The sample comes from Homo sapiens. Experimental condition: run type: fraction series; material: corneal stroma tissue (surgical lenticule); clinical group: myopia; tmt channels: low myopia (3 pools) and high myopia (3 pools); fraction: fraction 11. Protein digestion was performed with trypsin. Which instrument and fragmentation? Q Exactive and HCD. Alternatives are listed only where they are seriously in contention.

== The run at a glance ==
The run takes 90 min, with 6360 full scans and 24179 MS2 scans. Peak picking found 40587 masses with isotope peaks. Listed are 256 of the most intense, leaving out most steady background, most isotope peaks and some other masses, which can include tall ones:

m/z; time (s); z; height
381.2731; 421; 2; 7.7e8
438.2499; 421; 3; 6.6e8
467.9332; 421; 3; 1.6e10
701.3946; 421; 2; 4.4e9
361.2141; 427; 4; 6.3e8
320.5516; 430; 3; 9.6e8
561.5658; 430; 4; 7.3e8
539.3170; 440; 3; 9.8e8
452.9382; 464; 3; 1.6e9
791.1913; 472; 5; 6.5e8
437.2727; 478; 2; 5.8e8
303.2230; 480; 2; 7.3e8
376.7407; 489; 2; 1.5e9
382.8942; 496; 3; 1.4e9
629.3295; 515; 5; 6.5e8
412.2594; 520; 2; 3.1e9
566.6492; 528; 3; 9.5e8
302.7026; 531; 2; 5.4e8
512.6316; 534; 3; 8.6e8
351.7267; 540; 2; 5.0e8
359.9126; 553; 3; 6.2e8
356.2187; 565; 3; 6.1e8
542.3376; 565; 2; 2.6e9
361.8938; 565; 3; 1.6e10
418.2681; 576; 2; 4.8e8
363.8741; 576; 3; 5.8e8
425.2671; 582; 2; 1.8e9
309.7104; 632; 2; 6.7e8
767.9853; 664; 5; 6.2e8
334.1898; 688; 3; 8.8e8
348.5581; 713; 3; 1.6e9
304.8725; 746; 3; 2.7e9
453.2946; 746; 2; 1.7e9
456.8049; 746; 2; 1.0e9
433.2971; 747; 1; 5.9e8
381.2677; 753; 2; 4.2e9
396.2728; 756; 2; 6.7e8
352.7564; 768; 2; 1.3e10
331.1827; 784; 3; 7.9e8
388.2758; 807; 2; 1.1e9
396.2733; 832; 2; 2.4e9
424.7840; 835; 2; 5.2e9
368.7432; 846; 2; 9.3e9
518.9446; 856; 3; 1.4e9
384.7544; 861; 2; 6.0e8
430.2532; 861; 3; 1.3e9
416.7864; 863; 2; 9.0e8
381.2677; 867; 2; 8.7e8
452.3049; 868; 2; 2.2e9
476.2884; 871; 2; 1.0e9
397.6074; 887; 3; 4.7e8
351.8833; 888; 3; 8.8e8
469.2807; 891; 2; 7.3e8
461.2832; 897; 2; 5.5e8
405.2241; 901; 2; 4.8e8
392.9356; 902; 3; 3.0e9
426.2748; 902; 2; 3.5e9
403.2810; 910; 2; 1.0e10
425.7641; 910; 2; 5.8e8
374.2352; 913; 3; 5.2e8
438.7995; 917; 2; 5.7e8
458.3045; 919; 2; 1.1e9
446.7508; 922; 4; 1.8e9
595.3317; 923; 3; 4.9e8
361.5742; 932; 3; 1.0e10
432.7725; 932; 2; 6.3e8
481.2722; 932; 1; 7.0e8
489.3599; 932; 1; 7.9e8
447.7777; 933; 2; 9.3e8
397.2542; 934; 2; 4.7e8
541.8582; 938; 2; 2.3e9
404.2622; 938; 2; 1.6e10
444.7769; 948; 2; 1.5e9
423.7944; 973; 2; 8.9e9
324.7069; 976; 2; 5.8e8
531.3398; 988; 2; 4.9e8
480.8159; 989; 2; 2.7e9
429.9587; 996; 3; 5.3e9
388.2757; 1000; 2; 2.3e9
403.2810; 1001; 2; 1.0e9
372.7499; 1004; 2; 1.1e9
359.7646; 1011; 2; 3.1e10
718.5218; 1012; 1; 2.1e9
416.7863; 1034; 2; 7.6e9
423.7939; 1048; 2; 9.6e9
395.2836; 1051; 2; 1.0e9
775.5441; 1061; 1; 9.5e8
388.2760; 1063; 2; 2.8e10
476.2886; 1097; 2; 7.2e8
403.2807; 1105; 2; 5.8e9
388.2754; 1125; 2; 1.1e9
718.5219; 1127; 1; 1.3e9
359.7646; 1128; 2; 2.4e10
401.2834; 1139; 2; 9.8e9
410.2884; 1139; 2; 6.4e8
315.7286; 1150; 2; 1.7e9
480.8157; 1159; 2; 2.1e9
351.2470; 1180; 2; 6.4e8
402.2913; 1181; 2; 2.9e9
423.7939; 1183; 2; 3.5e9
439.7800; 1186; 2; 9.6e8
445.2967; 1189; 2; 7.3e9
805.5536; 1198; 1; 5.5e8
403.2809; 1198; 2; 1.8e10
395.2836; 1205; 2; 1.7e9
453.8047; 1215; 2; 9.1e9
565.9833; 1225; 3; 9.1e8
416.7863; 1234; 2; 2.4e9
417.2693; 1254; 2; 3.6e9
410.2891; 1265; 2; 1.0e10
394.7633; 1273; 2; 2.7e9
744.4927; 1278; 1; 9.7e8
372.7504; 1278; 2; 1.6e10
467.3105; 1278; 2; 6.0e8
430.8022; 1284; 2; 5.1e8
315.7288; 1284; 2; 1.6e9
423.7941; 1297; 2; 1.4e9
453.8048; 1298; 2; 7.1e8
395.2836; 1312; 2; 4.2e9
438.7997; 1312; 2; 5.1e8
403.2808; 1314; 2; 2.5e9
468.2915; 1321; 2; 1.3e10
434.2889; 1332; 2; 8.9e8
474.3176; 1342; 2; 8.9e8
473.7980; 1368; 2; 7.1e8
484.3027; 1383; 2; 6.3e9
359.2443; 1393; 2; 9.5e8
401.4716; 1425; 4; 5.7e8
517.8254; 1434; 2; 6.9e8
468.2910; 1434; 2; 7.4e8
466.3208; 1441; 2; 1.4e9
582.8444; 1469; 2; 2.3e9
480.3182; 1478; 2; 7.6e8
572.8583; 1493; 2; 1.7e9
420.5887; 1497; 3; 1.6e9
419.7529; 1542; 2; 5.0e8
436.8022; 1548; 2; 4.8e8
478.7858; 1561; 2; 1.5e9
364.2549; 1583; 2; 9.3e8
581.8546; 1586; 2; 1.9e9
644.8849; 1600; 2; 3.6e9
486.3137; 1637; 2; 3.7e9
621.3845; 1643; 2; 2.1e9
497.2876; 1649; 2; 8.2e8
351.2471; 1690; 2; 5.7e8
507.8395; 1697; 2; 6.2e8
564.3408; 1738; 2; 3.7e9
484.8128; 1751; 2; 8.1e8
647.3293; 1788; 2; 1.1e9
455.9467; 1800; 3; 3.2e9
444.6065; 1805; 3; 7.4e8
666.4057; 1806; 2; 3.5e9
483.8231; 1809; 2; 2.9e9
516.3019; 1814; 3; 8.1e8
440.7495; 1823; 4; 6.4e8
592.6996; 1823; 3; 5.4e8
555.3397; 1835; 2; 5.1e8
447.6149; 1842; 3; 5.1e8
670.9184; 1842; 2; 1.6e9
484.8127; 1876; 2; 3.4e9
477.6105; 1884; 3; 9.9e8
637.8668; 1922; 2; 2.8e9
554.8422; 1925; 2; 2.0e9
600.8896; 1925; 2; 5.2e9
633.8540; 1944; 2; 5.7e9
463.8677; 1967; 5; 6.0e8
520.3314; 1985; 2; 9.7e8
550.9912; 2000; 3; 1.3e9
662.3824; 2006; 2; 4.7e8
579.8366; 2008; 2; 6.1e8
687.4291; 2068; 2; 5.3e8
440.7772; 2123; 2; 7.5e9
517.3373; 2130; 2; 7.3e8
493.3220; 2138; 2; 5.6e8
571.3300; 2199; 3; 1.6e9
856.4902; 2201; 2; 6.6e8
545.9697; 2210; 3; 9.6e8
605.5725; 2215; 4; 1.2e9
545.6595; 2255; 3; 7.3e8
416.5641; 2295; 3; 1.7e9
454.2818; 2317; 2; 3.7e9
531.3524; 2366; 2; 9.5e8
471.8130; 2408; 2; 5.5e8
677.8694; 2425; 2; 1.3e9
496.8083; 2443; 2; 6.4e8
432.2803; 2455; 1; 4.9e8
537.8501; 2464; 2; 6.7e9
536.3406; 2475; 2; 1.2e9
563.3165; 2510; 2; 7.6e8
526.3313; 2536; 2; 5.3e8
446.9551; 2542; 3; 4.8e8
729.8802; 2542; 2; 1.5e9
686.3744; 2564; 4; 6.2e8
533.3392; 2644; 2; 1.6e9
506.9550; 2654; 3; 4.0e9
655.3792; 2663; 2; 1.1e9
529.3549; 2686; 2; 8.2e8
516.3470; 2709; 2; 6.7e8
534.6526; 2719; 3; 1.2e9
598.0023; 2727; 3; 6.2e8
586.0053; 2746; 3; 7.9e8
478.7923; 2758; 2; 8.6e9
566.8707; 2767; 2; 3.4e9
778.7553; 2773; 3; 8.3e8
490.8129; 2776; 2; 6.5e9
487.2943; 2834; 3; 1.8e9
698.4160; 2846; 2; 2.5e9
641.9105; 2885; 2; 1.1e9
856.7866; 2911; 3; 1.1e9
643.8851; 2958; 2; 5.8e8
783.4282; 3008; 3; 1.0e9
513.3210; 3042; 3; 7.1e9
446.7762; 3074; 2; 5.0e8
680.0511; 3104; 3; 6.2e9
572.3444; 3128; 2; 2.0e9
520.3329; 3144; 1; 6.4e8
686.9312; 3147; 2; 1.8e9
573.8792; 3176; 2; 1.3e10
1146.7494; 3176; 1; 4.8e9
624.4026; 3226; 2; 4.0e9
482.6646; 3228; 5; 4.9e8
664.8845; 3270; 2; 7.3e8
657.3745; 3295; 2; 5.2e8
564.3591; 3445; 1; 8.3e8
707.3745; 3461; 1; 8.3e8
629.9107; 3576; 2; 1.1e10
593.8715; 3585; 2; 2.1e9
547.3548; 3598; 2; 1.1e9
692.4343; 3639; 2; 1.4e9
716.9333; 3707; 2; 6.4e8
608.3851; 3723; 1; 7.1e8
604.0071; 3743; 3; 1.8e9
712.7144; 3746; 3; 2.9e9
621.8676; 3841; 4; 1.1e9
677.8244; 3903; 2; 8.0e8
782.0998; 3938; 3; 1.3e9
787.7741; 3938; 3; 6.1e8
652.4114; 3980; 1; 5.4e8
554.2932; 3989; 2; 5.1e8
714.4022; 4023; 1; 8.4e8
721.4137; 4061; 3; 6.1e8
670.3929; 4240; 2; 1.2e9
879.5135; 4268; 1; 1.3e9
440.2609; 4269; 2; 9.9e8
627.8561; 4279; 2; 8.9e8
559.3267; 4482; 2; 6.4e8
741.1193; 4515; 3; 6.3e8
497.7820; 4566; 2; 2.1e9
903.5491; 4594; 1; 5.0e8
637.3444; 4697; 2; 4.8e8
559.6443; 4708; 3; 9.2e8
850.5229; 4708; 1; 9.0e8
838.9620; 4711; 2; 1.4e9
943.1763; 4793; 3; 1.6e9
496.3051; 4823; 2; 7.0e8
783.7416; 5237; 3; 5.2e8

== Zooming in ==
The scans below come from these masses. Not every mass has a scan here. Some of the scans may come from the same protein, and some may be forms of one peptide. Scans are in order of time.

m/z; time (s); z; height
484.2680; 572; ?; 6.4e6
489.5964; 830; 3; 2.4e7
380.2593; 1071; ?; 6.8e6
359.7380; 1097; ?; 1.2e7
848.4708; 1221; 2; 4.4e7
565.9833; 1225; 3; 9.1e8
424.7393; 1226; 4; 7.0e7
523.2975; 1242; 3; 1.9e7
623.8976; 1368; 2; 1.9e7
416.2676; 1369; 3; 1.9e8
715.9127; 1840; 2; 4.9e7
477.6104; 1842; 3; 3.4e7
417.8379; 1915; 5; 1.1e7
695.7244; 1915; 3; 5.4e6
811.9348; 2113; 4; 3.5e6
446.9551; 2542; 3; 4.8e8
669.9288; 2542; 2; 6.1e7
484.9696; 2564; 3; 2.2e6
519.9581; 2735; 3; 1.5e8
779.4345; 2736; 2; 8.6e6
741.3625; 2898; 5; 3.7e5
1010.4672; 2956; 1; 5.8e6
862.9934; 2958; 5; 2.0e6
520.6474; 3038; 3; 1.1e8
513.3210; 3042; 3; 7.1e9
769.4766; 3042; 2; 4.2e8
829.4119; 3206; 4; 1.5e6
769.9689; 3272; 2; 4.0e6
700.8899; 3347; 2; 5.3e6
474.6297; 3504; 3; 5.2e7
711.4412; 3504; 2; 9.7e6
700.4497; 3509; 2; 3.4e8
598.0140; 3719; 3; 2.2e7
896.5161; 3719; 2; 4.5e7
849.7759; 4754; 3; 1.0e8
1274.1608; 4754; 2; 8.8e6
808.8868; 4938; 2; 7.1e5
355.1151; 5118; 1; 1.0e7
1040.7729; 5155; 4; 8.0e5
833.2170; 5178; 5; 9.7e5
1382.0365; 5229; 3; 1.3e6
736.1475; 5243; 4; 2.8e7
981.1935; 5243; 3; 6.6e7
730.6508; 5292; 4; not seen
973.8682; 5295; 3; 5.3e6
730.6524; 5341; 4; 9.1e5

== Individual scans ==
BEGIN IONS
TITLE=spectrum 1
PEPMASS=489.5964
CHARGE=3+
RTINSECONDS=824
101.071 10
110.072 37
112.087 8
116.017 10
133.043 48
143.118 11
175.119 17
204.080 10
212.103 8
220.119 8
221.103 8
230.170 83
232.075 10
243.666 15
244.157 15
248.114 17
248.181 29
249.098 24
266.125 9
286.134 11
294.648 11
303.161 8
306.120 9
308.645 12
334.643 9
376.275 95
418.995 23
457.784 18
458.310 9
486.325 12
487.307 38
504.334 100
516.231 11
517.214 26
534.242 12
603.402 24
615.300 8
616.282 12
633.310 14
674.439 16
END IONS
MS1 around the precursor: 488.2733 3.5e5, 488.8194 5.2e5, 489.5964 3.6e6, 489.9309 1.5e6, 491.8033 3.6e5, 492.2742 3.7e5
Fragment matches:
- 101.071: a1
- 110.072: imm(H)
- 133.043: imm(C(cam))
- 204.080: internal-C(+57.02)A-CO
- 212.103: internal-PN
- 230.170: cleaved tag
- 232.075: internal-C(+57.02)A
- 244.157: y2-NH3(2+)
- 248.114: b2-H2O
- 249.098: b2-NH3
- 266.125: b2
- 306.120: b3-NH3
- 308.645: b6-NH3(2+)
- 376.275: y1
- 486.325: y2-H2O
- 487.307: y2-NH3
- 504.334: y2
- 516.231: b5-H2O
- 517.214: b5-NH3
- 534.242: b5
- 603.402: y3
- 615.300: b6-H2O
- 616.282: b6-NH3
- 633.310: b6
- 674.439: y4
Peptide call: QHGPNVC(+57.02)AVQK(+229.16)
Chance of being right: 0.99

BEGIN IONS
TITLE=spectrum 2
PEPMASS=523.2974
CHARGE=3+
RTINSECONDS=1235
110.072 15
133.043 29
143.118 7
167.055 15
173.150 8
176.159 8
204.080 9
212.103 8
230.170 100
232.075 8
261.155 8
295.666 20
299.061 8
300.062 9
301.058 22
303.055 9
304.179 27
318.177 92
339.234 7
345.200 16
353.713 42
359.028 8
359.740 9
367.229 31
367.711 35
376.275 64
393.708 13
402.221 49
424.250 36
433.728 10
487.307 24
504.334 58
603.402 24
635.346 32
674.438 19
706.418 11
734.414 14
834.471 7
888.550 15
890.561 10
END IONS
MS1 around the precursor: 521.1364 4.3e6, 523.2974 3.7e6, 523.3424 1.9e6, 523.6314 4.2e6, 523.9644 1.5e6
Against scan 1, the neutral mass is about 101.10 Da heavier. The peaks in common include scan 1's y1, y2, y3 and y4. Shifted by that mass: scan 1's b2 to 367.229 (b1 here), b5 to 635.346 (b4 here), b6 to 734.414 (b5 here).
Fragment matches:
- 110.072: imm(H)
- 133.043: imm(C(cam))
- 204.080: internal-C(+57.02)A-CO
- 212.103: internal-PN
- 230.170: cleaved tag
- 232.075: internal-C(+57.02)A
- 261.155: b3(2+)
- 318.177: b4(2+)
- 339.234: a1
- 367.229: b1
- 367.711: b5(2+)
- 376.275: y1
- 424.250: b2
- 487.307: y2-NH3
- 504.334: y2
- 603.402: y3
- 635.346: b4
- 674.438: y4
- 706.418: a5
- 734.414: b5
- 834.471: y5
Peptide call: (+229.16)-HGPNVC(+57.02)AVQK(+229.16)
Chance of being right: 0.99

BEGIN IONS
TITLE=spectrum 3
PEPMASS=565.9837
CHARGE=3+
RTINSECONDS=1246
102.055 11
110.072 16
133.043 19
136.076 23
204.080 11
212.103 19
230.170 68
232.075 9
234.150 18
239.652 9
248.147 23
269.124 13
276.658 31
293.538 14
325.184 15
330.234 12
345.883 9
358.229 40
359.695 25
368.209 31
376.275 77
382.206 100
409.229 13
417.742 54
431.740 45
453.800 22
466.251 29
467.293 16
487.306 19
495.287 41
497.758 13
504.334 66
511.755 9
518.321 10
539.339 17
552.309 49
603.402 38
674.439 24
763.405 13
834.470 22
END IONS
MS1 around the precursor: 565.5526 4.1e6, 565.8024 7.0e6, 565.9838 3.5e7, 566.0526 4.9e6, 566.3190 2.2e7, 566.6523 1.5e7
Against scan 1, this peptide measures about 229.16 Da heavier. The peaks in common include that scan's y1, y2, y3 and y4. Moved by the same mass: scan 1's b2 to 495.287, b5 to 763.405.
Fragment matches:
- 110.072: imm(H)
- 133.043: imm(C(cam))
- 204.080: internal-C(+57.02)A-CO
- 212.103: internal-PN
- 230.170: cleaved tag
- 232.075: internal-C(+57.02)A
- 248.147: b2(2+)
- 269.124: internal-GPN
- 276.658: b3(2+)
- 325.184: b4(2+)
- 330.234: a1
- 358.229: b1
- 376.275: y1
- 382.206: b5(2+)
- 409.229: y5-NH3(2+)
- 417.742: y5(2+)
- 431.740: b6(2+)
- 467.293: a2
- 487.306: y2-NH3
- 495.287: b2
- 504.334: y2
- 511.755: b7(2+)
- 552.309: b3
- 603.402: y3
- 674.439: y4
- 763.405: b5
- 834.470: y5
Peptide call: (+229.16)-QHGPNVC(+57.02)AVQK(+229.16)
Chance of being right: 0.99

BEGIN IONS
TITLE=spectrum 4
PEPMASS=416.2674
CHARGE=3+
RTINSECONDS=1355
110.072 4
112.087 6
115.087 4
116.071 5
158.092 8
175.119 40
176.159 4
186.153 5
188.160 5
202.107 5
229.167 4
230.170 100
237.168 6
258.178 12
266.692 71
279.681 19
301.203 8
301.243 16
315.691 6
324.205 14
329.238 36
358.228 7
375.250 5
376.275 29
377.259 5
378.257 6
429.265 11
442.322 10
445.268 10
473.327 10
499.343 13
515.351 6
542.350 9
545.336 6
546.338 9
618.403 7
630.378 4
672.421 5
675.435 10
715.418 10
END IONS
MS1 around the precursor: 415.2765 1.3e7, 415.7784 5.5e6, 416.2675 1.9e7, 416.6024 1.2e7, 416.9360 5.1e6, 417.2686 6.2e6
Fragment matches:
- 112.087: imm(R-NH3)
- 230.170: cleaved tag
- 258.178: y2-NH3(2+)
- 266.692: y2(2+)
- 301.243: a1
- 315.691: y3-NH3(2+)
- 324.205: y3(2+)
- 329.238: b1
- 376.275: y1
- 442.322: b2
- 499.343: b3
- 515.351: y2-NH3
- 630.378: y3-NH3
- 715.418: b5
Peptide call: (+229.16)-VIGTN(+0.98)RK(+229.16)
Chance of being right: 0.99

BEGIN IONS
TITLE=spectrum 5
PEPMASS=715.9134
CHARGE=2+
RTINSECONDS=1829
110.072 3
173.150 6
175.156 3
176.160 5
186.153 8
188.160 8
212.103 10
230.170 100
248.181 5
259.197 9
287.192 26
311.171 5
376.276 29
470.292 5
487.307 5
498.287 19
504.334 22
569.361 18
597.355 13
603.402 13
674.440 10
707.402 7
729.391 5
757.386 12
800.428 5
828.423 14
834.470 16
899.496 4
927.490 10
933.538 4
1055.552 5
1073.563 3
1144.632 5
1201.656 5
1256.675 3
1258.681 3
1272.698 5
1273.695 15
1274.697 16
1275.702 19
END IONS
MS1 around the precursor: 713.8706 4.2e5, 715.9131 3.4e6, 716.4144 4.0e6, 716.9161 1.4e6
Compared with scan 1, the neutral mass is about 35.96 Da lighter. The peaks in common include scan 1's y1, y2, y3 and y4. Moved by the same mass: scan 1's b5 to 498.287 (b3 here), b6 to 597.355 (b4 here).
Fragment matches:
- 212.103: internal-PN
- 230.170: cleaved tag
- 259.197: a1
- 287.192: b1
- 311.171: internal-PNV
- 376.276: y1
- 470.292: a3
- 487.307: y2-NH3
- 498.287: b3
- 504.334: y2
- 569.361: a4
- 597.355: b4
- 603.402: y3
- 674.440: y4
- 707.402: p-NH3(2+)
- 729.391: a5
- 757.386: b5
- 800.428: a6
- 828.423: b6
- 834.470: y5
- 899.496: a7
- 927.490: b7
- 933.538: y6
- 1055.552: b8
- 1144.632: y8
Peptide call: (+229.16)-GPNVC(+57.02)AVQK(+229.16)
Chance of being right: 0.99

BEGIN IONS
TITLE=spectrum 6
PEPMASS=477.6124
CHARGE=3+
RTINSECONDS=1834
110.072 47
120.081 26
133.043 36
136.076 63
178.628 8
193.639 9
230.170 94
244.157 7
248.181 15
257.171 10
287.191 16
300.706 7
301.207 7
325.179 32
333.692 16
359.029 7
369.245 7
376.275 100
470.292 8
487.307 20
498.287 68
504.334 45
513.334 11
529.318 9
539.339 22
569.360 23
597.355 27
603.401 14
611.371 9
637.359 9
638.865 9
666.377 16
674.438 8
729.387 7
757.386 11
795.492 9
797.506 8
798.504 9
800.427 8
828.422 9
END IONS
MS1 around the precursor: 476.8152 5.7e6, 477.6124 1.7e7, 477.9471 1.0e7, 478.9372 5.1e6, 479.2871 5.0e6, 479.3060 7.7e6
Same neutral mass as scan 5, at another charge and at about the same time. Recurring here: scan 5's b3, b4, b5, b6, y1, y2, y3 and y4.
Fragment matches:
- 133.043: imm(C(cam))
- 230.170: cleaved tag
- 244.157: y2-NH3(2+)
- 287.191: b1
- 376.275: y1
- 470.292: a3
- 487.307: y2-NH3
- 498.287: b3
- 504.334: y2
- 569.360: a4
- 597.355: b4
- 603.401: y3
- 674.438: y4
- 729.387: a5
- 757.386: b5
- 800.427: a6
- 828.422: b6
Peptide call: (+229.16)-GPNVC(+57.02)AVQK(+229.16)
Chance of being right: 0.99

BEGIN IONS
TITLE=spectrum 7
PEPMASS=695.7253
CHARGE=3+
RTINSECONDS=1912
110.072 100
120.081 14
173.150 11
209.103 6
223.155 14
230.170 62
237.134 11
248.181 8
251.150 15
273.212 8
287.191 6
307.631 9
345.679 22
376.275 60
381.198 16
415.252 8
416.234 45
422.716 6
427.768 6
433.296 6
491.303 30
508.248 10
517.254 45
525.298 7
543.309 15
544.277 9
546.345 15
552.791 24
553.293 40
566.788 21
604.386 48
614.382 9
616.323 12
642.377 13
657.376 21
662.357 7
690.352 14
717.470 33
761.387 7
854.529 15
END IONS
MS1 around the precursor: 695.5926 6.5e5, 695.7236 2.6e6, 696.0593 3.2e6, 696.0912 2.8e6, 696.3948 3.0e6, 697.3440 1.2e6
Fragment matches:
- 110.072: imm(H)
- 209.103: internal-HA
- 223.155: internal-HL-CO
- 230.170: cleaved tag
- 237.134: internal-VH
- 251.150: internal-HL
- 273.212: a1
- 345.679: b4(2+)
- 376.275: y1
- 381.198: b5(2+)
- 416.234: b2
- 422.716: b6-H2O(2+)
- 427.768: y5(2+)
- 491.303: y2
- 508.248: b8-H2O(2+)
- 517.254: b8(2+)
- 525.298: a3
- 546.345: y8-H2O(2+)
- 553.293: b3
- 566.788: b9(2+)
- 604.386: y3
- 616.323: b10(2+)
- 662.357: a4
- 690.352: b4
- 717.470: y4
- 761.387: b5
- 854.529: y5
Peptide call: (+229.16)-ADHHATNGVVHLIDK(+229.16)
Chance of being right: 0.99

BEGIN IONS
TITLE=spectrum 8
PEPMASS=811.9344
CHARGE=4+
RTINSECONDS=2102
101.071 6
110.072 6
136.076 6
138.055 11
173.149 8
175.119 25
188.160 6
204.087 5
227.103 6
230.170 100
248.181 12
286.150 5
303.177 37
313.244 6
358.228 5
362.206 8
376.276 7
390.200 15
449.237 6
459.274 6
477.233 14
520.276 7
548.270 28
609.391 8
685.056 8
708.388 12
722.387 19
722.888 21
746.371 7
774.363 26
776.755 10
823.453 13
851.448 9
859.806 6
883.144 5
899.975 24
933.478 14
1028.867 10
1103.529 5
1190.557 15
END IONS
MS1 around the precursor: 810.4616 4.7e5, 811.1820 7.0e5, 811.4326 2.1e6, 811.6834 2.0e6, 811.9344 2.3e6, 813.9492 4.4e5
Fragment matches:
- 101.071: imm(Q)
- 136.076: imm(Y)
- 175.119: y1
- 227.103: internal-PE
- 230.170: cleaved tag
- 286.150: y2-NH3
- 303.177: y2
- 362.206: a1
- 390.200: b1
- 449.237: a2
- 477.233: b2
- 520.276: a3
- 548.270: b3
- 609.391: internal-K(+229.16)PPG
- 722.387: b9(2+)
- 722.888: b9(2+)+i
- 746.371: a5
- 774.363: b5
- 823.453: y18(3+)
- 851.448: y13(2+)
- 883.144: b19(3+)
- 899.975: y14(2+)
- 933.478: y8
- 1190.557: y10
Peptide call: (+229.16)-C(+57.02)SAPEPSQK(+229.16)PPGK(+229.16)PC(+57.02)PGLAYEQR isolated at M+3
Chance of being right: 0.99

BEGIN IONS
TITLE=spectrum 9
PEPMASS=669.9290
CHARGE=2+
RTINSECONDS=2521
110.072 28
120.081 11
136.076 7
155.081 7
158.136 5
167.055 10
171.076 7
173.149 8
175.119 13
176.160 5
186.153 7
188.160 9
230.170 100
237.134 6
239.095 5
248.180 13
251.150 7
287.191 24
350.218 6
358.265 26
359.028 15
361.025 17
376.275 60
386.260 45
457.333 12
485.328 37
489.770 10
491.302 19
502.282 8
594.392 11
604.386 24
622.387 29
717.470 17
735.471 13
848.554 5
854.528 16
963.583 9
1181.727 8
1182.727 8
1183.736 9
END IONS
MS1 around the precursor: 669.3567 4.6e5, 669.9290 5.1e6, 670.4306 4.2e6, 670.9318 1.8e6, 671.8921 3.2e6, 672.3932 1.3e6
Against scan 7, the neutral mass is about 746.31 Da lighter. The peaks in common include that scan's y1, y2, y3, y4 and y5.
Fragment matches:
- 110.072: imm(H)
- 230.170: cleaved tag
- 237.134: internal-VH
- 251.150: internal-HL
- 287.191: b1
- 350.218: internal-VHL
- 358.265: a2
- 376.275: y1
- 386.260: b2
- 457.333: a3
- 485.328: b3
- 491.302: y2
- 594.392: a4
- 604.386: y3
- 622.387: b4
- 717.470: y4
- 735.471: b5
- 848.554: b6
- 854.528: y5
- 963.583: b7
Peptide call: (+229.16)-GVVHLIDK(+229.16)
Chance of being right: 0.99

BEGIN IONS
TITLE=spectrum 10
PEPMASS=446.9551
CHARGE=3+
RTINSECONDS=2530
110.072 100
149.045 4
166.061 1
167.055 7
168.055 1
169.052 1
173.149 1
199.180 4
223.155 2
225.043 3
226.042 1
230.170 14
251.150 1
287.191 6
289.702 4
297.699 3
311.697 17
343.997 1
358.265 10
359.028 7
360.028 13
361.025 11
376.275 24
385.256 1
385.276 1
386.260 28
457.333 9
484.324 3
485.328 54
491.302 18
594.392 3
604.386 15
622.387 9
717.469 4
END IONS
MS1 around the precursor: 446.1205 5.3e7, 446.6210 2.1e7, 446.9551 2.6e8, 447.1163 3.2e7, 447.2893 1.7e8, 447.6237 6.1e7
Same neutral mass as scan 9, in a different charge state and at about the same time. Recurring here: that scan's b1, b2, b3, b4, y1, y2, y3 and y4.
Fragment matches:
- 110.072: imm(H)
- 223.155: internal-HL-CO
- 230.170: cleaved tag
- 251.150: internal-HL
- 287.191: b1
- 311.697: b4(2+)
- 358.265: a2
- 376.275: y1
- 386.260: b2
- 457.333: a3
- 485.328: b3
- 491.302: y2
- 594.392: a4
- 604.386: y3
- 622.387: b4
- 717.469: y4
Peptide call: (+229.16)-GVVHLIDK(+229.16)
Chance of being right: 0.99

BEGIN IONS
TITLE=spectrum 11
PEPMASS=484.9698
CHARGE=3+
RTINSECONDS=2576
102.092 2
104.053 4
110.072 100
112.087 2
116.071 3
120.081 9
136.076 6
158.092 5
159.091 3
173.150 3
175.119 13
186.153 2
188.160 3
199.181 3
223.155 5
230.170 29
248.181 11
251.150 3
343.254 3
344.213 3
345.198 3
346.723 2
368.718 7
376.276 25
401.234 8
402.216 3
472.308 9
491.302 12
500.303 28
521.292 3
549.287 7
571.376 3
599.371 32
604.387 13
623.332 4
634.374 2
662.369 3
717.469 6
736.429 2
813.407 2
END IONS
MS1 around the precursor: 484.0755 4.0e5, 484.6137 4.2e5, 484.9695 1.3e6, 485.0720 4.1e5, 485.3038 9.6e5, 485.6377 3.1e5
Compared with scan 10, this peptide measures about 114.04 Da heavier. The peaks in common include that scan's y1, y2, y3 and y4. Shifted by that mass, divided by the ion's charge: scan 10's b1 to 401.234 (b2 here), b2 to 500.303 (b3 here), b3 to 599.371 (b4 here), b4 to 736.429 (b5 here), b4(2+) to 368.718 (b5(2+) here).
Fragment matches:
- 110.072: imm(H)
- 223.155: internal-HL-CO
- 230.170: cleaved tag
- 251.150: internal-HL
- 344.213: b1
- 368.718: b5(2+)
- 376.276: y1
- 401.234: b2
- 472.308: a3
- 491.302: y2
- 500.303: b3
- 571.376: a4
- 599.371: b4
- 604.387: y3
- 717.469: y4
- 736.429: b5
Peptide call: (+229.16)-NGVVHLIDK(+229.16)
Chance of being right: 0.99

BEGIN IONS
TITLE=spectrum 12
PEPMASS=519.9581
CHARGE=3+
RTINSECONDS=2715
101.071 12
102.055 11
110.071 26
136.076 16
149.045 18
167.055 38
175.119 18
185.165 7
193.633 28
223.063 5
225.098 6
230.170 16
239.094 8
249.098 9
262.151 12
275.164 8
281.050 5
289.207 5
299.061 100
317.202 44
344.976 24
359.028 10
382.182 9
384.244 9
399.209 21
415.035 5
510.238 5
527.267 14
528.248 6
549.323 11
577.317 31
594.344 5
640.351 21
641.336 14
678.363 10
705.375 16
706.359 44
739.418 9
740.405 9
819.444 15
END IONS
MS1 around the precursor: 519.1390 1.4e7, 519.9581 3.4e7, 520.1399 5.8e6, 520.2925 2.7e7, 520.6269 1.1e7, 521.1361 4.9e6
Fragment matches:
- 101.071: imm(Q)
- 110.071: imm(H)
- 136.076: imm(Y)
- 175.119: y1
- 225.098: internal-HS
- 230.170: cleaved tag
- 262.151: y2
- 289.207: a1
- 317.202: b1
- 382.182: y3-NH3
- 399.209: y3
- 510.238: y4-NH3
- 527.267: y4
- 549.323: a3
- 577.317: b3
- 640.351: y5
- 678.363: a4
- 706.359: b4
- 739.418: y6
- 819.444: b5
Peptide call: (+229.16)-SPYQ(+0.98)LVLQHSR
Chance of being right: 0.98

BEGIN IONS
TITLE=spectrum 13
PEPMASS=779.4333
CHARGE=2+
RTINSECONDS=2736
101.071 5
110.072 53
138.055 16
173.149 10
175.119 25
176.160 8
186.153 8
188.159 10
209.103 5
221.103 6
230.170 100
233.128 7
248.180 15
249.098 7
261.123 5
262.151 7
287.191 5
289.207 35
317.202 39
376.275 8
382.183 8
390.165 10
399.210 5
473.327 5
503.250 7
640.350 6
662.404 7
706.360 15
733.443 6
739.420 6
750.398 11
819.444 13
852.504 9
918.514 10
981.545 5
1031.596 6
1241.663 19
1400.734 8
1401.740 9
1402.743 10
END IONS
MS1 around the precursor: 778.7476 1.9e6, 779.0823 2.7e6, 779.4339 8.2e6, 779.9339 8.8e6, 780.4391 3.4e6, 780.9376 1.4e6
The same neutral mass as scan 12, in a different charge state and at about the same time. The peaks in common include scan 12's b1, b4, b5, y1, y2, y3, y5 and y6.
Fragment matches:
- 101.071: imm(Q)
- 110.072: imm(H)
- 175.119: y1
- 230.170: cleaved tag
- 233.128: internal-PY-CO
- 261.123: internal-PY
- 262.151: y2
- 289.207: a1
- 317.202: b1
- 382.183: y3-NH3
- 390.165: internal-PYQ(+0.98)
- 399.210: y3
- 503.250: internal-PYQ(+0.98)L
- 640.350: y5
- 706.360: b4
- 739.420: y6
- 819.444: b5
- 852.504: y7
- 918.514: b6
- 981.545: y8
- 1031.596: b7
- 1241.663: y10
Peptide call: (+229.16)-SPYQ(+0.98)LVLQHSR
Chance of being right: 0.99

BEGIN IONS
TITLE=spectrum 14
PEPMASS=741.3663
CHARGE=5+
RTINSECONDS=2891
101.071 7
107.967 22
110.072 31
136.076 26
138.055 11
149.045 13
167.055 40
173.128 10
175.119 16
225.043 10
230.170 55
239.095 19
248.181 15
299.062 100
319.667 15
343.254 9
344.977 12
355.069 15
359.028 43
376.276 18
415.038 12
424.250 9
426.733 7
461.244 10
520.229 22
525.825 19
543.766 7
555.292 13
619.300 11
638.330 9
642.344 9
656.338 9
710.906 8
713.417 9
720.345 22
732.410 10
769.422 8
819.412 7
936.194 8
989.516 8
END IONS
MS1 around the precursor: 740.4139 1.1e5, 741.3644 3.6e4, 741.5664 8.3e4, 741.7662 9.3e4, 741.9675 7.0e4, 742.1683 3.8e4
Fragment matches:
- 101.071: imm(Q)
- 110.072: imm(H)
- 136.076: imm(Y)
- 175.119: y1
- 230.170: cleaved tag
- 319.667: b4-H2O(2+)
- 424.250: b2
- 426.733: b6-H2O(2+)
- 520.229: y4
- 543.766: b8-H2O(2+)
- 555.292: b3
- 619.300: y5
- 638.330: b4-H2O
- 656.338: b4
- 720.345: y6
- 769.422: b5
- 819.412: y7
- 989.516: y9
Peptide call: (+229.16)-HGMTLTSM(+15.99)YQNSNIQIHHYPNGIVTVNC(+57.02)AR isolated at M+1
Chance of being right: 0.65
Alternatives: (+229.16)-HGMTLTSMYQNSNIQIHHYP(+15.99)NGIVTVNC(+57.02)AR isolated at M+1 (prob. 0.15); other (prob. 0.20)
These differ only in where the modification sits.

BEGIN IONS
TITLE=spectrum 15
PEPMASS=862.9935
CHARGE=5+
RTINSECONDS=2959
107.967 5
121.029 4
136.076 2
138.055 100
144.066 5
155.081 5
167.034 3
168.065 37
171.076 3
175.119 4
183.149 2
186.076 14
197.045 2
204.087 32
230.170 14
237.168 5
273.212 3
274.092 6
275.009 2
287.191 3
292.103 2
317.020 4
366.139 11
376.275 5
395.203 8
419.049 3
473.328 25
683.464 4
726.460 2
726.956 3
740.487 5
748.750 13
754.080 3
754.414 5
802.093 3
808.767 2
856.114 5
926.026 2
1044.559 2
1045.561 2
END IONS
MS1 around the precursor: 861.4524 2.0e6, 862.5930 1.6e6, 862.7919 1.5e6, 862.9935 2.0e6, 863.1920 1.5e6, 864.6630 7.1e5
Fragment matches: no ion series assigned
Peptide call: not identified

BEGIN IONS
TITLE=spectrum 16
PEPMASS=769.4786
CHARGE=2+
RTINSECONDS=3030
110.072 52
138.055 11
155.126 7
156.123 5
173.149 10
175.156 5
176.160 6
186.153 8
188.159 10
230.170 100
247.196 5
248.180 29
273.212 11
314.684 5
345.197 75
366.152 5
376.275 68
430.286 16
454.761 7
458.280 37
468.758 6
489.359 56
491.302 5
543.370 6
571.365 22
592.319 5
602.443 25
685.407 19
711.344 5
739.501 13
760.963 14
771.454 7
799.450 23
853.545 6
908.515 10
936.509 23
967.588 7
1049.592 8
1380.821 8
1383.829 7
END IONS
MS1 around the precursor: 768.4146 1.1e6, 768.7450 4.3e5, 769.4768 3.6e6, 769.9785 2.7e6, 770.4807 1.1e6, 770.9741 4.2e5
Fragment matches:
- 110.072: imm(H)
- 230.170: cleaved tag
- 345.197: b1
- 366.152: internal-NNH
- 376.275: y1
- 430.286: a2
- 458.280: b2
- 468.758: b6(2+)
- 489.359: y2
- 543.370: a3
- 571.365: b3
- 602.443: y3
- 685.407: b4
- 739.501: y4
- 760.963: p-NH3(2+)
- 771.454: a5
- 799.450: b5
- 853.545: y5
- 908.515: a6
- 936.509: b6
- 967.588: y6
- 1049.592: b7
Peptide call: (+229.16)-DLLNNHILK(+229.16)
Chance of being right: 0.99

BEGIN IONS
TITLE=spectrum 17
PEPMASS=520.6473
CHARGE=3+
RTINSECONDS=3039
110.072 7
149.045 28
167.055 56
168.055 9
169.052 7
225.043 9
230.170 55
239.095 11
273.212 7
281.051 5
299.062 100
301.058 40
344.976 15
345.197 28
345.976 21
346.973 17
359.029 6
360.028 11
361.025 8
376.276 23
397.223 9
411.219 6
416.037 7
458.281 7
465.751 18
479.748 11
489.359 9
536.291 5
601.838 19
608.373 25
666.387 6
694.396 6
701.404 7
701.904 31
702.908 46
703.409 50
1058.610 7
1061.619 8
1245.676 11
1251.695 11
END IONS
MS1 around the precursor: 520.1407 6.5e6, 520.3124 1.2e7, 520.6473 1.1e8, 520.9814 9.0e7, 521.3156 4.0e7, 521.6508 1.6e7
Fragment matches: no ion series assigned
Peptide call: no confident match

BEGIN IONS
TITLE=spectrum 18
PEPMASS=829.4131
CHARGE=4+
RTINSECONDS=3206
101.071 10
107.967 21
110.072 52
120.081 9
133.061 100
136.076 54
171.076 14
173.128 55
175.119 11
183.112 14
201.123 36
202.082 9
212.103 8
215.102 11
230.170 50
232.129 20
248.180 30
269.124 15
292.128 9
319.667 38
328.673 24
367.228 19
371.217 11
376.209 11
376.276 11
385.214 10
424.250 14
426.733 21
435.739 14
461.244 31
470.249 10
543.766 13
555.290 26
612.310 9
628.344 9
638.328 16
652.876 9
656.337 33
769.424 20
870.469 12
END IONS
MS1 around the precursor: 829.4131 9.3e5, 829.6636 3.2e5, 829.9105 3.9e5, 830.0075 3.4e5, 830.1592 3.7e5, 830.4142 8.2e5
Fragment matches:
- 101.071: imm(Q)
- 110.072: imm(H)
- 133.061: y1
- 136.076: imm(Y)
- 173.128: internal-VT-CO
- 183.112: internal-VT-H2O
- 201.123: internal-VT
- 202.082: internal-NS
- 212.103: internal-PN
- 215.102: y2-NH3
- 230.170: cleaved tag
- 232.129: y2
- 269.124: internal-PNG
- 292.128: internal-YQ
- 319.667: b4-H2O(2+)
- 328.673: b4(2+)
- 367.228: b1
- 376.209: b5-H2O(2+)
- 385.214: b5(2+)
- 424.250: b2
- 426.733: b6-H2O(2+)
- 435.739: b6(2+)
- 470.249: b7-H2O(2+)
- 543.766: b8-H2O(2+)
- 555.290: b3
- 628.344: a4
- 638.328: b4-H2O
- 656.337: b4
- 769.424: b5
- 870.469: b6
Peptide call: (+229.16)-HGMTLTSM(+15.99)YQNSNIQIHHYPNGIVTVN
Chance of being right: 0.60
Alternatives: (+229.16)-HGMTLTSMYQNSNIQIHHYP(+15.99)NGIVTVN (prob. 0.15); (+229.16)-HGMTLTSMYQNSNIQIH(+15.99)HYPNGIVTVN (prob. 0.05); (+229.16)-HGMTLTSMYQNSNIQIHH(+15.99)YPNGIVTVN (prob. 0.05)
These differ only in where the modification sits.

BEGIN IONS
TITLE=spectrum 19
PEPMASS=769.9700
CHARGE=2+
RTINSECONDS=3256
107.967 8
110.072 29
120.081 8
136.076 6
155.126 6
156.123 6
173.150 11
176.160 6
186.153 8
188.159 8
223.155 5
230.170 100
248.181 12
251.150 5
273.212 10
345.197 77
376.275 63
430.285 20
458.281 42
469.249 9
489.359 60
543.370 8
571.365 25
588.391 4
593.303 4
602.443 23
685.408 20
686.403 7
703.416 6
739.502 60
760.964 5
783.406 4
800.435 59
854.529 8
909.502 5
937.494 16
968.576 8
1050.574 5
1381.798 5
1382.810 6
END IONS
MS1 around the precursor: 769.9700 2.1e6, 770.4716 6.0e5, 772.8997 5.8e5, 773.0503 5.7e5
Relative to scan 16, the neutral mass is about 0.98 Da heavier. Recurring here: that scan's b1, b2, b3, b4, y1, y2, y3 and y4. Moved by the same mass, divided by the ion's charge: scan 16's b5 to 800.435, b6 to 937.494, b6(2+) to 469.249, b7 to 1050.574, y5 to 854.529.
Fragment matches:
- 110.072: imm(H)
- 223.155: internal-HI-CO
- 230.170: cleaved tag
- 251.150: internal-HI
- 345.197: b1
- 376.275: y1
- 430.285: a2
- 458.281: b2
- 469.249: b6(2+)
- 489.359: y2
- 543.370: a3
- 571.365: b3
- 602.443: y3
- 685.408: b4
- 739.502: y4
- 760.964: p-H2O(2+)
- 783.406: b5-NH3
- 800.435: b5
- 854.529: y5
- 909.502: a6
- 937.494: b6
- 968.576: y6
- 1050.574: b7
Peptide call: (+229.16)-DLLNN(+0.98)HILK(+229.16)
Chance of being right: 0.99

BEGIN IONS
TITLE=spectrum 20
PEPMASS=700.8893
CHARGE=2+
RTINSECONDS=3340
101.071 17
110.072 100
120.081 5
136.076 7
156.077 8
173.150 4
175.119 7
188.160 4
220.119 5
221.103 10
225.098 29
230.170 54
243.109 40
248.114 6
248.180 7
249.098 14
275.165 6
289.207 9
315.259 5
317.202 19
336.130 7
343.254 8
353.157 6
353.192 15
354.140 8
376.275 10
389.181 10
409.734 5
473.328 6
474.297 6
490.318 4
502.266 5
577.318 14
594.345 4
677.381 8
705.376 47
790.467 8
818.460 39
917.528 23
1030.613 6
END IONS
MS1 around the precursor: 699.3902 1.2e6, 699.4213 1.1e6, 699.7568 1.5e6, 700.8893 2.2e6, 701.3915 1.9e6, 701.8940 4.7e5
Fragment matches:
- 101.071: imm(Q)
- 110.072: imm(H)
- 136.076: imm(Y)
- 225.098: y2-H2O
- 230.170: cleaved tag
- 243.109: y2
- 289.207: a1
- 317.202: b1
- 353.157: y3-H2O
- 354.140: y3-NH3
- 389.181: internal-PYQ
- 502.266: internal-PYQL
- 577.318: b3
- 677.381: a4
- 705.376: b4
- 790.467: a5
- 818.460: b5
- 917.528: b6
- 1030.613: b7
Peptide call: (+229.16)-SPYQLVLQHS
Chance of being right: 0.99

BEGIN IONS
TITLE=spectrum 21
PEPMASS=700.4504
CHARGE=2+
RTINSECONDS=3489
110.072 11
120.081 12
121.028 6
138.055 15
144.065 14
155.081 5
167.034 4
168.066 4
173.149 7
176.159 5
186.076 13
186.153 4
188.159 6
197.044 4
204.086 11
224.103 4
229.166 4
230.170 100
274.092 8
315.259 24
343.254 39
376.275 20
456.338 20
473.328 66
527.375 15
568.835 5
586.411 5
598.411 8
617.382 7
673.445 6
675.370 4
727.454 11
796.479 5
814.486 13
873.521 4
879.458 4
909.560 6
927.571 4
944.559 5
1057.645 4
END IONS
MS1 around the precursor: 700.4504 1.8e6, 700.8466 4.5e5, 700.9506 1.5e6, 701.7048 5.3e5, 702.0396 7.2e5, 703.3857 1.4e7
Fragment matches:
- 230.170: cleaved tag
- 315.259: a1
- 343.254: b1
- 376.275: y1
- 456.338: b2
- 527.375: b3
- 598.411: b4
- 673.445: y4
- 727.454: b5
- 873.521: y6
- 944.559: y7
- 1057.645: y8
Peptide call: (+229.16)-LLAAEPLSK(+229.16)
Chance of being right: 0.99

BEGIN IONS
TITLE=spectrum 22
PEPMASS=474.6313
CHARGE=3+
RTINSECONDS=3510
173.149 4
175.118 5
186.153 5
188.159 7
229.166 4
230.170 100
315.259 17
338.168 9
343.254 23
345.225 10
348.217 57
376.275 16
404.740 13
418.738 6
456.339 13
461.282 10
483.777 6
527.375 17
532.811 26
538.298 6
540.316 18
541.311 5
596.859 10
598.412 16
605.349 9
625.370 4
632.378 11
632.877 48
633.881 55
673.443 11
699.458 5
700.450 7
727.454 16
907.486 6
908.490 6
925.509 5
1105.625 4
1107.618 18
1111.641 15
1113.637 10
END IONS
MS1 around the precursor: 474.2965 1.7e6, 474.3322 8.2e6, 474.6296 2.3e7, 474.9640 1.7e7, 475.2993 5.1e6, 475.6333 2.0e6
Compared with scan 21, the neutral mass is about 21.99 Da heavier. Shared peaks include scan 21's b1, b2, b3, b4, y1 and y4.
Fragment matches:
- 230.170: cleaved tag
- 315.259: a1
- 343.254: b1
- 376.275: y1
- 456.339: b2
- 483.777: y7(2+)
- 527.375: b3
- 540.316: y8(2+)
- 598.412: b4
- 673.443: y4
Peptide call: (+229.16)-LLAAEPLSK(+229.16) with a sodium ion in place of a proton (+21.982 Da); the site is not settled
Chance of being right: 0.90

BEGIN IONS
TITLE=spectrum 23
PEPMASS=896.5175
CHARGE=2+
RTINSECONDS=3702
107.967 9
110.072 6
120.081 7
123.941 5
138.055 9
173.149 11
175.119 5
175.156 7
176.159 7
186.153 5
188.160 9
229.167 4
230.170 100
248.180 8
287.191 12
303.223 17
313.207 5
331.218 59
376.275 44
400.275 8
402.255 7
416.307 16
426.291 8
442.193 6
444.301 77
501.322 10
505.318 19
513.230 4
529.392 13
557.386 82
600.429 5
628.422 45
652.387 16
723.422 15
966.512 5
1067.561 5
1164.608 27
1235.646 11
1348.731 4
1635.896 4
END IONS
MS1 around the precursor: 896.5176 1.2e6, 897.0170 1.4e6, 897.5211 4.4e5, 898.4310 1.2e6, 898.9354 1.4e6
Fragment matches:
- 120.081: imm(F)
- 230.170: cleaved tag
- 303.223: a1
- 331.218: b1
- 376.275: y1
- 416.307: a2
- 426.291: b2-H2O
- 442.193: internal-PTNE
- 444.301: b2
- 505.318: y2
- 513.230: internal-PTNEA
- 529.392: a3
- 557.386: b3
- 600.429: a4
- 628.422: b4
- 652.387: y3
- 723.422: y4
- 966.512: y6
- 1067.561: y7
- 1164.608: y8
- 1235.646: y9
- 1348.731: y10
Peptide call: (+229.16)-TLLAPTNEAFEK(+229.16)
Chance of being right: 0.99

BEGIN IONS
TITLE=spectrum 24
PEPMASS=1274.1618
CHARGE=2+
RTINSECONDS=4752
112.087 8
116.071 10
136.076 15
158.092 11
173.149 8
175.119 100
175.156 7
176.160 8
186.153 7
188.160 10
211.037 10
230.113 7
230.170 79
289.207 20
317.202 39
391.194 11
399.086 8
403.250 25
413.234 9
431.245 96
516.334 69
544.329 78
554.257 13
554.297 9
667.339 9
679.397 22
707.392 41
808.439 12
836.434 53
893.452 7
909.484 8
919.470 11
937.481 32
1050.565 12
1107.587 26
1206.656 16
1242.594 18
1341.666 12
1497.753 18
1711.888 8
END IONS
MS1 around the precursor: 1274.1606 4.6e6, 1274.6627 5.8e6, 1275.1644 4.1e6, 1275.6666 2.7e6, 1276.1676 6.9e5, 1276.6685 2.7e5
Fragment matches:
- 112.087: imm(R-NH3)
- 136.076: imm(Y)
- 158.092: y1-NH3
- 175.119: y1
- 230.113: internal-TQ
- 230.170: cleaved tag
- 289.207: a1
- 317.202: b1
- 391.194: y3
- 403.250: a2
- 413.234: b2-H2O
- 431.245: b2
- 516.334: a3
- 544.329: b3
- 554.257: y4
- 667.339: y5
- 679.397: a4
- 707.392: b4
- 808.439: a5
- 836.434: b5
- 909.484: a6
- 919.470: b6-H2O
- 937.481: b6
- 1050.565: b7
- 1107.587: b8
- 1206.656: b9
- 1242.594: y11
- 1341.666: y12
- 1497.753: y14
- 1711.888: y16
Peptide call: (+229.16)-SNLYETLGVVGSTTTQLYTDR
Chance of being right: 0.99

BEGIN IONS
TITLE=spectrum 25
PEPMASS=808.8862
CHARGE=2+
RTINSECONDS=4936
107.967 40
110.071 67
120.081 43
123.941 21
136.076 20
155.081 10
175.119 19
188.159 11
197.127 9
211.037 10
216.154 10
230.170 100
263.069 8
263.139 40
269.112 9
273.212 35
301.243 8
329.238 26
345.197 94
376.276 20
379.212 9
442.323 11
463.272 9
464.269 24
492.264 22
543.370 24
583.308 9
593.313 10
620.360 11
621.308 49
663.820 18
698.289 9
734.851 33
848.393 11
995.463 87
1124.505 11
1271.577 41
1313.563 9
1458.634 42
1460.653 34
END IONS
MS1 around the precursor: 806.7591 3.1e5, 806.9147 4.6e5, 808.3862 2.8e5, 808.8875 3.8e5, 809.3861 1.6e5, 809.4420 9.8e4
Fragment matches: no ion series assigned
Peptide call: unidentified

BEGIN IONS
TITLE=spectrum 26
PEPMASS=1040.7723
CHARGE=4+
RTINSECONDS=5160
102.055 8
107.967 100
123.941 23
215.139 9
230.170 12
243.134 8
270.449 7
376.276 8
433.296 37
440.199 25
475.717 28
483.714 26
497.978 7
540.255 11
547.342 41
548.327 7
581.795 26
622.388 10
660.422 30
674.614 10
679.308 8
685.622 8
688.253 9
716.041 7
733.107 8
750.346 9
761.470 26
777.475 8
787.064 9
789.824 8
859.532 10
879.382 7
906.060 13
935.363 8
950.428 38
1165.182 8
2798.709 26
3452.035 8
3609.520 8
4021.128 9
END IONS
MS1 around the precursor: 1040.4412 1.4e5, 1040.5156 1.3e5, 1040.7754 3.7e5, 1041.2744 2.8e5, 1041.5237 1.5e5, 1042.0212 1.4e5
Fragment matches:
- 102.055: imm(E)
- 230.170: cleaved tag
- 376.276: y1
- 433.296: y2
- 547.342: y3
- 660.422: y4
- 679.308: b4
- 750.346: b5
- 761.470: y5
- 879.382: b6
- 950.428: b7
Peptide call: (+229.16)-SAMC(+57.02)AEAIVAGLSVETLEGTTLEVGC(+57.02)SGDM(+15.99)LTINGK(+229.16) isolated at M+1
Chance of being right: 0.90

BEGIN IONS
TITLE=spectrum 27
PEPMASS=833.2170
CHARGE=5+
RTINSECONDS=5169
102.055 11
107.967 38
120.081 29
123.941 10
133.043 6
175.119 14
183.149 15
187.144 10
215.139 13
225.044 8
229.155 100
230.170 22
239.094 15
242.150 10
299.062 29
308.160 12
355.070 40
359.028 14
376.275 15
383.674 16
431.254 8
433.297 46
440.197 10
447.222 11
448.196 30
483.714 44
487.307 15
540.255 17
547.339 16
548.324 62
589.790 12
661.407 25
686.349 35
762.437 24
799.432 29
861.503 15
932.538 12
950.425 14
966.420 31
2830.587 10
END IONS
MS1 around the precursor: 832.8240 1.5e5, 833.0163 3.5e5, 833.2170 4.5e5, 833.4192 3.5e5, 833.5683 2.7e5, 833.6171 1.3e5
Fragment matches:
- 102.055: imm(E)
- 133.043: imm(C(cam))
- 230.170: cleaved tag
- 242.150: internal-AGL
- 376.275: y1
- 433.297: y2
- 548.324: y3
- 661.407: y4
- 966.420: b7
Peptide call: (+229.16)-SAM(+15.99)C(+57.02)AEAIVAGLSVETLEGTTLEVGC(+57.02)SGDMLTIN(+0.98)GK(+229.16) isolated at M+2
Chance of being right: 0.60
Alternatives: other (prob. 0.40)

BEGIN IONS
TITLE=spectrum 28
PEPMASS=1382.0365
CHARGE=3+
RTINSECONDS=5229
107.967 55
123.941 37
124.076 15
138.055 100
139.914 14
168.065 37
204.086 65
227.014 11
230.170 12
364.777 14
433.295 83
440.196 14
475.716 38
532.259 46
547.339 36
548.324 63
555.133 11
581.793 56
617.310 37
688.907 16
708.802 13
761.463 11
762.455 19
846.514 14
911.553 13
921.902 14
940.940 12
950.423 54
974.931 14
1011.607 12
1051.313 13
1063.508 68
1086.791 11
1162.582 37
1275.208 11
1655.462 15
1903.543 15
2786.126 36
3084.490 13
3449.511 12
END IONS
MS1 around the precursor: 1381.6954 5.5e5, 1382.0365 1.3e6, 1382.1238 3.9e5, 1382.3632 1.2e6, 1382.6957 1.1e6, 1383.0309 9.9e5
Fragment matches:
- 230.170: cleaved tag
- 433.295: y2
- 548.324: y3
- 762.455: y5
- 950.423: b7
- 1063.508: b8
- 1162.582: b9
Peptide call: (+229.16)-SAMC(+57.02)AEAIVAGLSVETLEGTTLEVGC(+57.02)SGDMLTIN(+0.98)GK(+229.16)
Chance of being right: 0.40
Alternatives: (+229.16)-SAMC(+57.02)AEAIVAGLSVETLEGTTLEVGC(+57.02)SGDMLTINGK(+229.16) isolated at M+1 (prob. 0.20); other (prob. 0.40)
Either deamidation, or the instrument picked a heavier isotope.

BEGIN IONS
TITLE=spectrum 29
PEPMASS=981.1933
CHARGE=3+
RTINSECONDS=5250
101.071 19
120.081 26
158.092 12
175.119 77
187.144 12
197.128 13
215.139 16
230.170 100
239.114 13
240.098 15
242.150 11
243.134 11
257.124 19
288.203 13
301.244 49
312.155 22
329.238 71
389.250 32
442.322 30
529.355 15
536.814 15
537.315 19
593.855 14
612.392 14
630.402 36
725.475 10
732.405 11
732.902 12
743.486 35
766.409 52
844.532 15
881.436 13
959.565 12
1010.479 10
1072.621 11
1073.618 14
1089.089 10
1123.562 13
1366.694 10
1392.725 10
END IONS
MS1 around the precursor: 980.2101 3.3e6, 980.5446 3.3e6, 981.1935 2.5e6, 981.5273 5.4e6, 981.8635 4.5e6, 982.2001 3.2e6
Fragment matches:
- 101.071: imm(Q)
- 120.081: imm(F)
- 158.092: y1-NH3
- 175.119: y1
- 187.144: internal-TI-CO
- 197.128: internal-TI-H2O
- 215.139: internal-TI
- 230.170: cleaved tag
- 242.150: internal-IQ
- 243.134: internal-IE
- 257.124: internal-QQ
- 288.203: y2
- 301.244: a1
- 329.238: b1
- 389.250: y3
- 442.322: b2
- 529.355: b3
- 612.392: b4-H2O
- 630.402: b4
- 725.475: b5-H2O
- 743.486: b5
- 766.409: y6
- 844.532: b6
- 881.436: y7
- 1010.479: y8
- 1072.621: b8
- 1073.618: b8+i
- 1123.562: y9
Peptide call: (+229.16)-VISTITNNIQQIIEIEDTFETLR with a sodium ion in place of a proton (+21.982 Da) (unlocalised)
Chance of being right: 0.90

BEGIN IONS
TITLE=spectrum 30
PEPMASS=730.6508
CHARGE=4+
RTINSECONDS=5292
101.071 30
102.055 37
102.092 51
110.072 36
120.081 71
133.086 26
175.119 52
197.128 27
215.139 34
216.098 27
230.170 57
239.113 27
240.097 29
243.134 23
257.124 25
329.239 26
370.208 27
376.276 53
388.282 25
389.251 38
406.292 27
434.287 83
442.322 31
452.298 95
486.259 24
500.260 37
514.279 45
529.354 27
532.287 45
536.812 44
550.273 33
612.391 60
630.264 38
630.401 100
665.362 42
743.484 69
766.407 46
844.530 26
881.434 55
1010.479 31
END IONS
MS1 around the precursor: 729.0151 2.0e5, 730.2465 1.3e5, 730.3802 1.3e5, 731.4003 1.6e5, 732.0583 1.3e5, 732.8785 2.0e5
Relative to scan 29, this peptide measures about 21.98 Da lighter. Shared peaks include that scan's b4, b5, b6, y1, y3, y6, y7 and y8.
Fragment matches:
- 101.071: imm(Q)
- 102.055: imm(E)
- 120.081: imm(F)
- 175.119: y1
- 197.128: internal-TI-H2O
- 215.139: internal-TI
- 216.098: internal-TN
- 230.170: cleaved tag
- 243.134: internal-IE
- 257.124: internal-QQ
- 329.239: b1
- 370.208: internal-IQQ
- 389.251: y3
- 442.322: b2
- 529.354: b3
- 612.391: b4-H2O
- 630.401: b4
- 665.362: y5
- 743.484: b5
- 766.407: y6
- 844.530: b6
- 881.434: y7
- 1010.479: y8
Peptide call: (+229.16)-VISTITNNIQQIIEIEDTFETLR
Chance of being right: 0.99

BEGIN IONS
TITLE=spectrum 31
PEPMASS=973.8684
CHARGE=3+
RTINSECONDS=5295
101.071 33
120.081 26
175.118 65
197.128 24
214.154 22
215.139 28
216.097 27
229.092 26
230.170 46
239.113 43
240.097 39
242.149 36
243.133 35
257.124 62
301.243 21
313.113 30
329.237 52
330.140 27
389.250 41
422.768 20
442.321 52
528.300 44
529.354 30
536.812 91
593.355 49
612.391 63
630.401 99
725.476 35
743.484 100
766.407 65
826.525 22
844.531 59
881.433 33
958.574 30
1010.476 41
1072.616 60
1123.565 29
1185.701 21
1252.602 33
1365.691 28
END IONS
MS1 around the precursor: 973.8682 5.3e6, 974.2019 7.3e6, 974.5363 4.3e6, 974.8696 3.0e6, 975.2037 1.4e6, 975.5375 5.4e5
Same neutral mass as scan 30, in a different charge state and at about the same time. Shared peaks include that scan's b4, b5, b6, y1, y3, y6, y7 and y8.
Fragment matches:
- 101.071: imm(Q)
- 120.081: imm(F)
- 175.118: y1
- 197.128: internal-TI-H2O
- 214.154: internal-IQ-CO
- 215.139: internal-TI
- 216.097: internal-TN
- 229.092: internal-NN
- 230.170: cleaved tag
- 242.149: internal-IQ
- 243.133: internal-IE
- 257.124: internal-QQ
- 301.243: a1
- 329.237: b1
- 330.140: internal-TNN
- 389.250: y3
- 442.321: b2
- 529.354: b3
- 612.391: b4-H2O
- 630.401: b4
- 725.476: b5-H2O
- 743.484: b5
- 766.407: y6
- 826.525: b6-H2O
- 844.531: b6
- 881.433: y7
- 958.574: b7
- 1010.476: y8
- 1072.616: b8
- 1123.565: y9
- 1185.701: b9
- 1252.602: y10
- 1365.691: y11
Peptide call: (+229.16)-VISTITNNIQQIIEIEDTFETLR
Chance of being right: 0.99

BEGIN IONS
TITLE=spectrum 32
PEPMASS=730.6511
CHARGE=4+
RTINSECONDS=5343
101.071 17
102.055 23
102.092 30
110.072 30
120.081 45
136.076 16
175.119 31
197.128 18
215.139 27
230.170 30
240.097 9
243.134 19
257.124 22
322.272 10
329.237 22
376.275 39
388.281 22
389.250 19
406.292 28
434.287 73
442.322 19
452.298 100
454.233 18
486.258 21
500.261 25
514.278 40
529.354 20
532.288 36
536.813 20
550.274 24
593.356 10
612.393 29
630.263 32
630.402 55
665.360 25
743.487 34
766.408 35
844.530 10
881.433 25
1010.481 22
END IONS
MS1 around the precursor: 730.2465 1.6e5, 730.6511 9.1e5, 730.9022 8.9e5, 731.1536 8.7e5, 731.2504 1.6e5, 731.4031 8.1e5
Same precursor as scan 30. The peaks in common include scan 30's b5, b6, y1, y3, y5, y6, y7 and y8.
Fragment matches:
- 101.071: imm(Q)
- 102.055: imm(E)
- 120.081: imm(F)
- 175.119: y1
- 230.170: cleaved tag
- 329.237: b1
- 389.250: y3
- 442.322: b2
- 529.354: b3
- 612.393: b4-H2O
- 630.402: b4
- 665.360: y5
- 743.487: b5
- 766.408: y6
- 844.530: b6
- 881.433: y7
- 1010.481: y8
Peptide call: (+229.16)-VISTITNNIQQIIEIEDTFETLR
Chance of being right: 0.99

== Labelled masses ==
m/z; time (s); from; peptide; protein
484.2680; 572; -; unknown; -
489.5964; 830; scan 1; QHGPNVC(+57.02)AVQK(+229.16); TGFBI
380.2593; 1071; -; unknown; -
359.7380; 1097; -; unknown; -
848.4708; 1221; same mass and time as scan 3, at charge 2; (+229.16)-QHGPNVC(+57.02)AVQK(+229.16); TGFBI
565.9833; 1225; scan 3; (+229.16)-QHGPNVC(+57.02)AVQK(+229.16); TGFBI
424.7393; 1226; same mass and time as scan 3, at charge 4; (+229.16)-QHGPNVC(+57.02)AVQK(+229.16); TGFBI
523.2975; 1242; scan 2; (+229.16)-HGPNVC(+57.02)AVQK(+229.16); TGFBI
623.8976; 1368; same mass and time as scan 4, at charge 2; (+229.16)-VIGTN(+0.98)RK(+229.16); TGFBI
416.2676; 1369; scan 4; (+229.16)-VIGTN(+0.98)RK(+229.16); TGFBI
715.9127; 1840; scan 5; (+229.16)-GPNVC(+57.02)AVQK(+229.16); TGFBI
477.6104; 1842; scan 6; (+229.16)-GPNVC(+57.02)AVQK(+229.16); TGFBI
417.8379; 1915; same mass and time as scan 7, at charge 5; (+229.16)-ADHHATNGVVHLIDK(+229.16); TGFBI
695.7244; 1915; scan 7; (+229.16)-ADHHATNGVVHLIDK(+229.16); TGFBI
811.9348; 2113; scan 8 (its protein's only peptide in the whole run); (+229.16)-C(+57.02)SAPEPSQK(+229.16)PPGK(+229.16)PC(+57.02)PGLAYEQR isolated at M+3; CFP (rests on one peptide)
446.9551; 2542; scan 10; (+229.16)-GVVHLIDK(+229.16); TGFBI
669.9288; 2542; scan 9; (+229.16)-GVVHLIDK(+229.16); TGFBI
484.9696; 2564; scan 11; (+229.16)-NGVVHLIDK(+229.16); TGFBI
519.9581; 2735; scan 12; (+229.16)-SPYQ(+0.98)LVLQHSR; TGFBI
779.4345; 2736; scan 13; (+229.16)-SPYQ(+0.98)LVLQHSR; TGFBI
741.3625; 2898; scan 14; (+229.16)-HGMTLTSM(+15.99)YQNSNIQIHHYPNGIVTVNC(+57.02)AR isolated at M+1 (uncertain); TGFBI, if the peptide is right
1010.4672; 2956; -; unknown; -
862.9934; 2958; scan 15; unknown; -
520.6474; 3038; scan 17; unknown; -
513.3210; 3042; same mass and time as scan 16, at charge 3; (+229.16)-DLLNNHILK(+229.16); TGFBI
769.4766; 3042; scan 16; (+229.16)-DLLNNHILK(+229.16); TGFBI
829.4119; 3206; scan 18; (+229.16)-HGMTLTSM(+15.99)YQNSNIQIHHYPNGIVTVN (site uncertain); TGFBI
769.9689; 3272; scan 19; (+229.16)-DLLNN(+0.98)HILK(+229.16); TGFBI
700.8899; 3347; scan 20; (+229.16)-SPYQLVLQHS; TGFBI
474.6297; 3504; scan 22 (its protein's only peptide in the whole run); (+229.16)-LLAAEPLSK(+229.16) plus a sodium ion in place of a proton (+21.982 Da), site not determined; COLGALT1 (rests on one peptide)
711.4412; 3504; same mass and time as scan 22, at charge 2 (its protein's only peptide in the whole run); (+229.16)-LLAAEPLSK(+229.16) + a sodium ion in place of a proton (+21.982 Da) (site open); COLGALT1 (rests on one peptide)
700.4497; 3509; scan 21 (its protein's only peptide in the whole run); (+229.16)-LLAAEPLSK(+229.16); COLGALT1 (rests on one peptide)
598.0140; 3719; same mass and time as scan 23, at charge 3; (+229.16)-TLLAPTNEAFEK(+229.16); TGFBI
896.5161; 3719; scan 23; (+229.16)-TLLAPTNEAFEK(+229.16); TGFBI
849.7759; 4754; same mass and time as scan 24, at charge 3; (+229.16)-SNLYETLGVVGSTTTQLYTDR; TGFBI
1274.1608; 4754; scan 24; (+229.16)-SNLYETLGVVGSTTTQLYTDR; TGFBI
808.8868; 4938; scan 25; unknown; -
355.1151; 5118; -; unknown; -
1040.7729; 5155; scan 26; (+229.16)-SAMC(+57.02)AEAIVAGLSVETLEGTTLEVGC(+57.02)SGDM(+15.99)LTINGK(+229.16) isolated at M+1; TGFBI
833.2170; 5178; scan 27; (+229.16)-SAM(+15.99)C(+57.02)AEAIVAGLSVETLEGTTLEVGC(+57.02)SGDMLTIN(+0.98)GK(+229.16) isolated at M+2 (uncertain); TGFBI, if the peptide is right
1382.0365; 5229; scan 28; (+229.16)-SAMC(+57.02)AEAIVAGLSVETLEGTTLEVGC(+57.02)SGDMLTIN(+0.98)GK(+229.16) (only a guess); TGFBI, if the peptide is right
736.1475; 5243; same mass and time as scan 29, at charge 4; (+229.16)-VISTITNNIQQIIEIEDTFETLR, carrying a sodium ion in place of a proton (+21.982 Da) at an undetermined site; TGFBI
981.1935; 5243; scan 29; (+229.16)-VISTITNNIQQIIEIEDTFETLR with a sodium ion in place of a proton (+21.982 Da) (unlocalised); TGFBI
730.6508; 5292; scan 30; (+229.16)-VISTITNNIQQIIEIEDTFETLR; TGFBI
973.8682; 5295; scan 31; (+229.16)-VISTITNNIQQIIEIEDTFETLR; TGFBI
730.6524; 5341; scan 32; (+229.16)-VISTITNNIQQIIEIEDTFETLR; TGFBI

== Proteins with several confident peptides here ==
- Scans 1, 2, 3, 4, 5, 6, 7, 9, 10, 11, 12, 13, 16, 18, 19, 20, 23, 24, 26, 29, 30, 31 and 32: 15 peptides of Transforming growth factor-beta-induced protein ig-h3 (TGFBI, Q15582). These scans cover residues 28-38, 43-60, 104-124, 187-213, 220-257, 276-287 and 305-349 of its 683 residues. Scans 14, 27 and 28 may belong here too.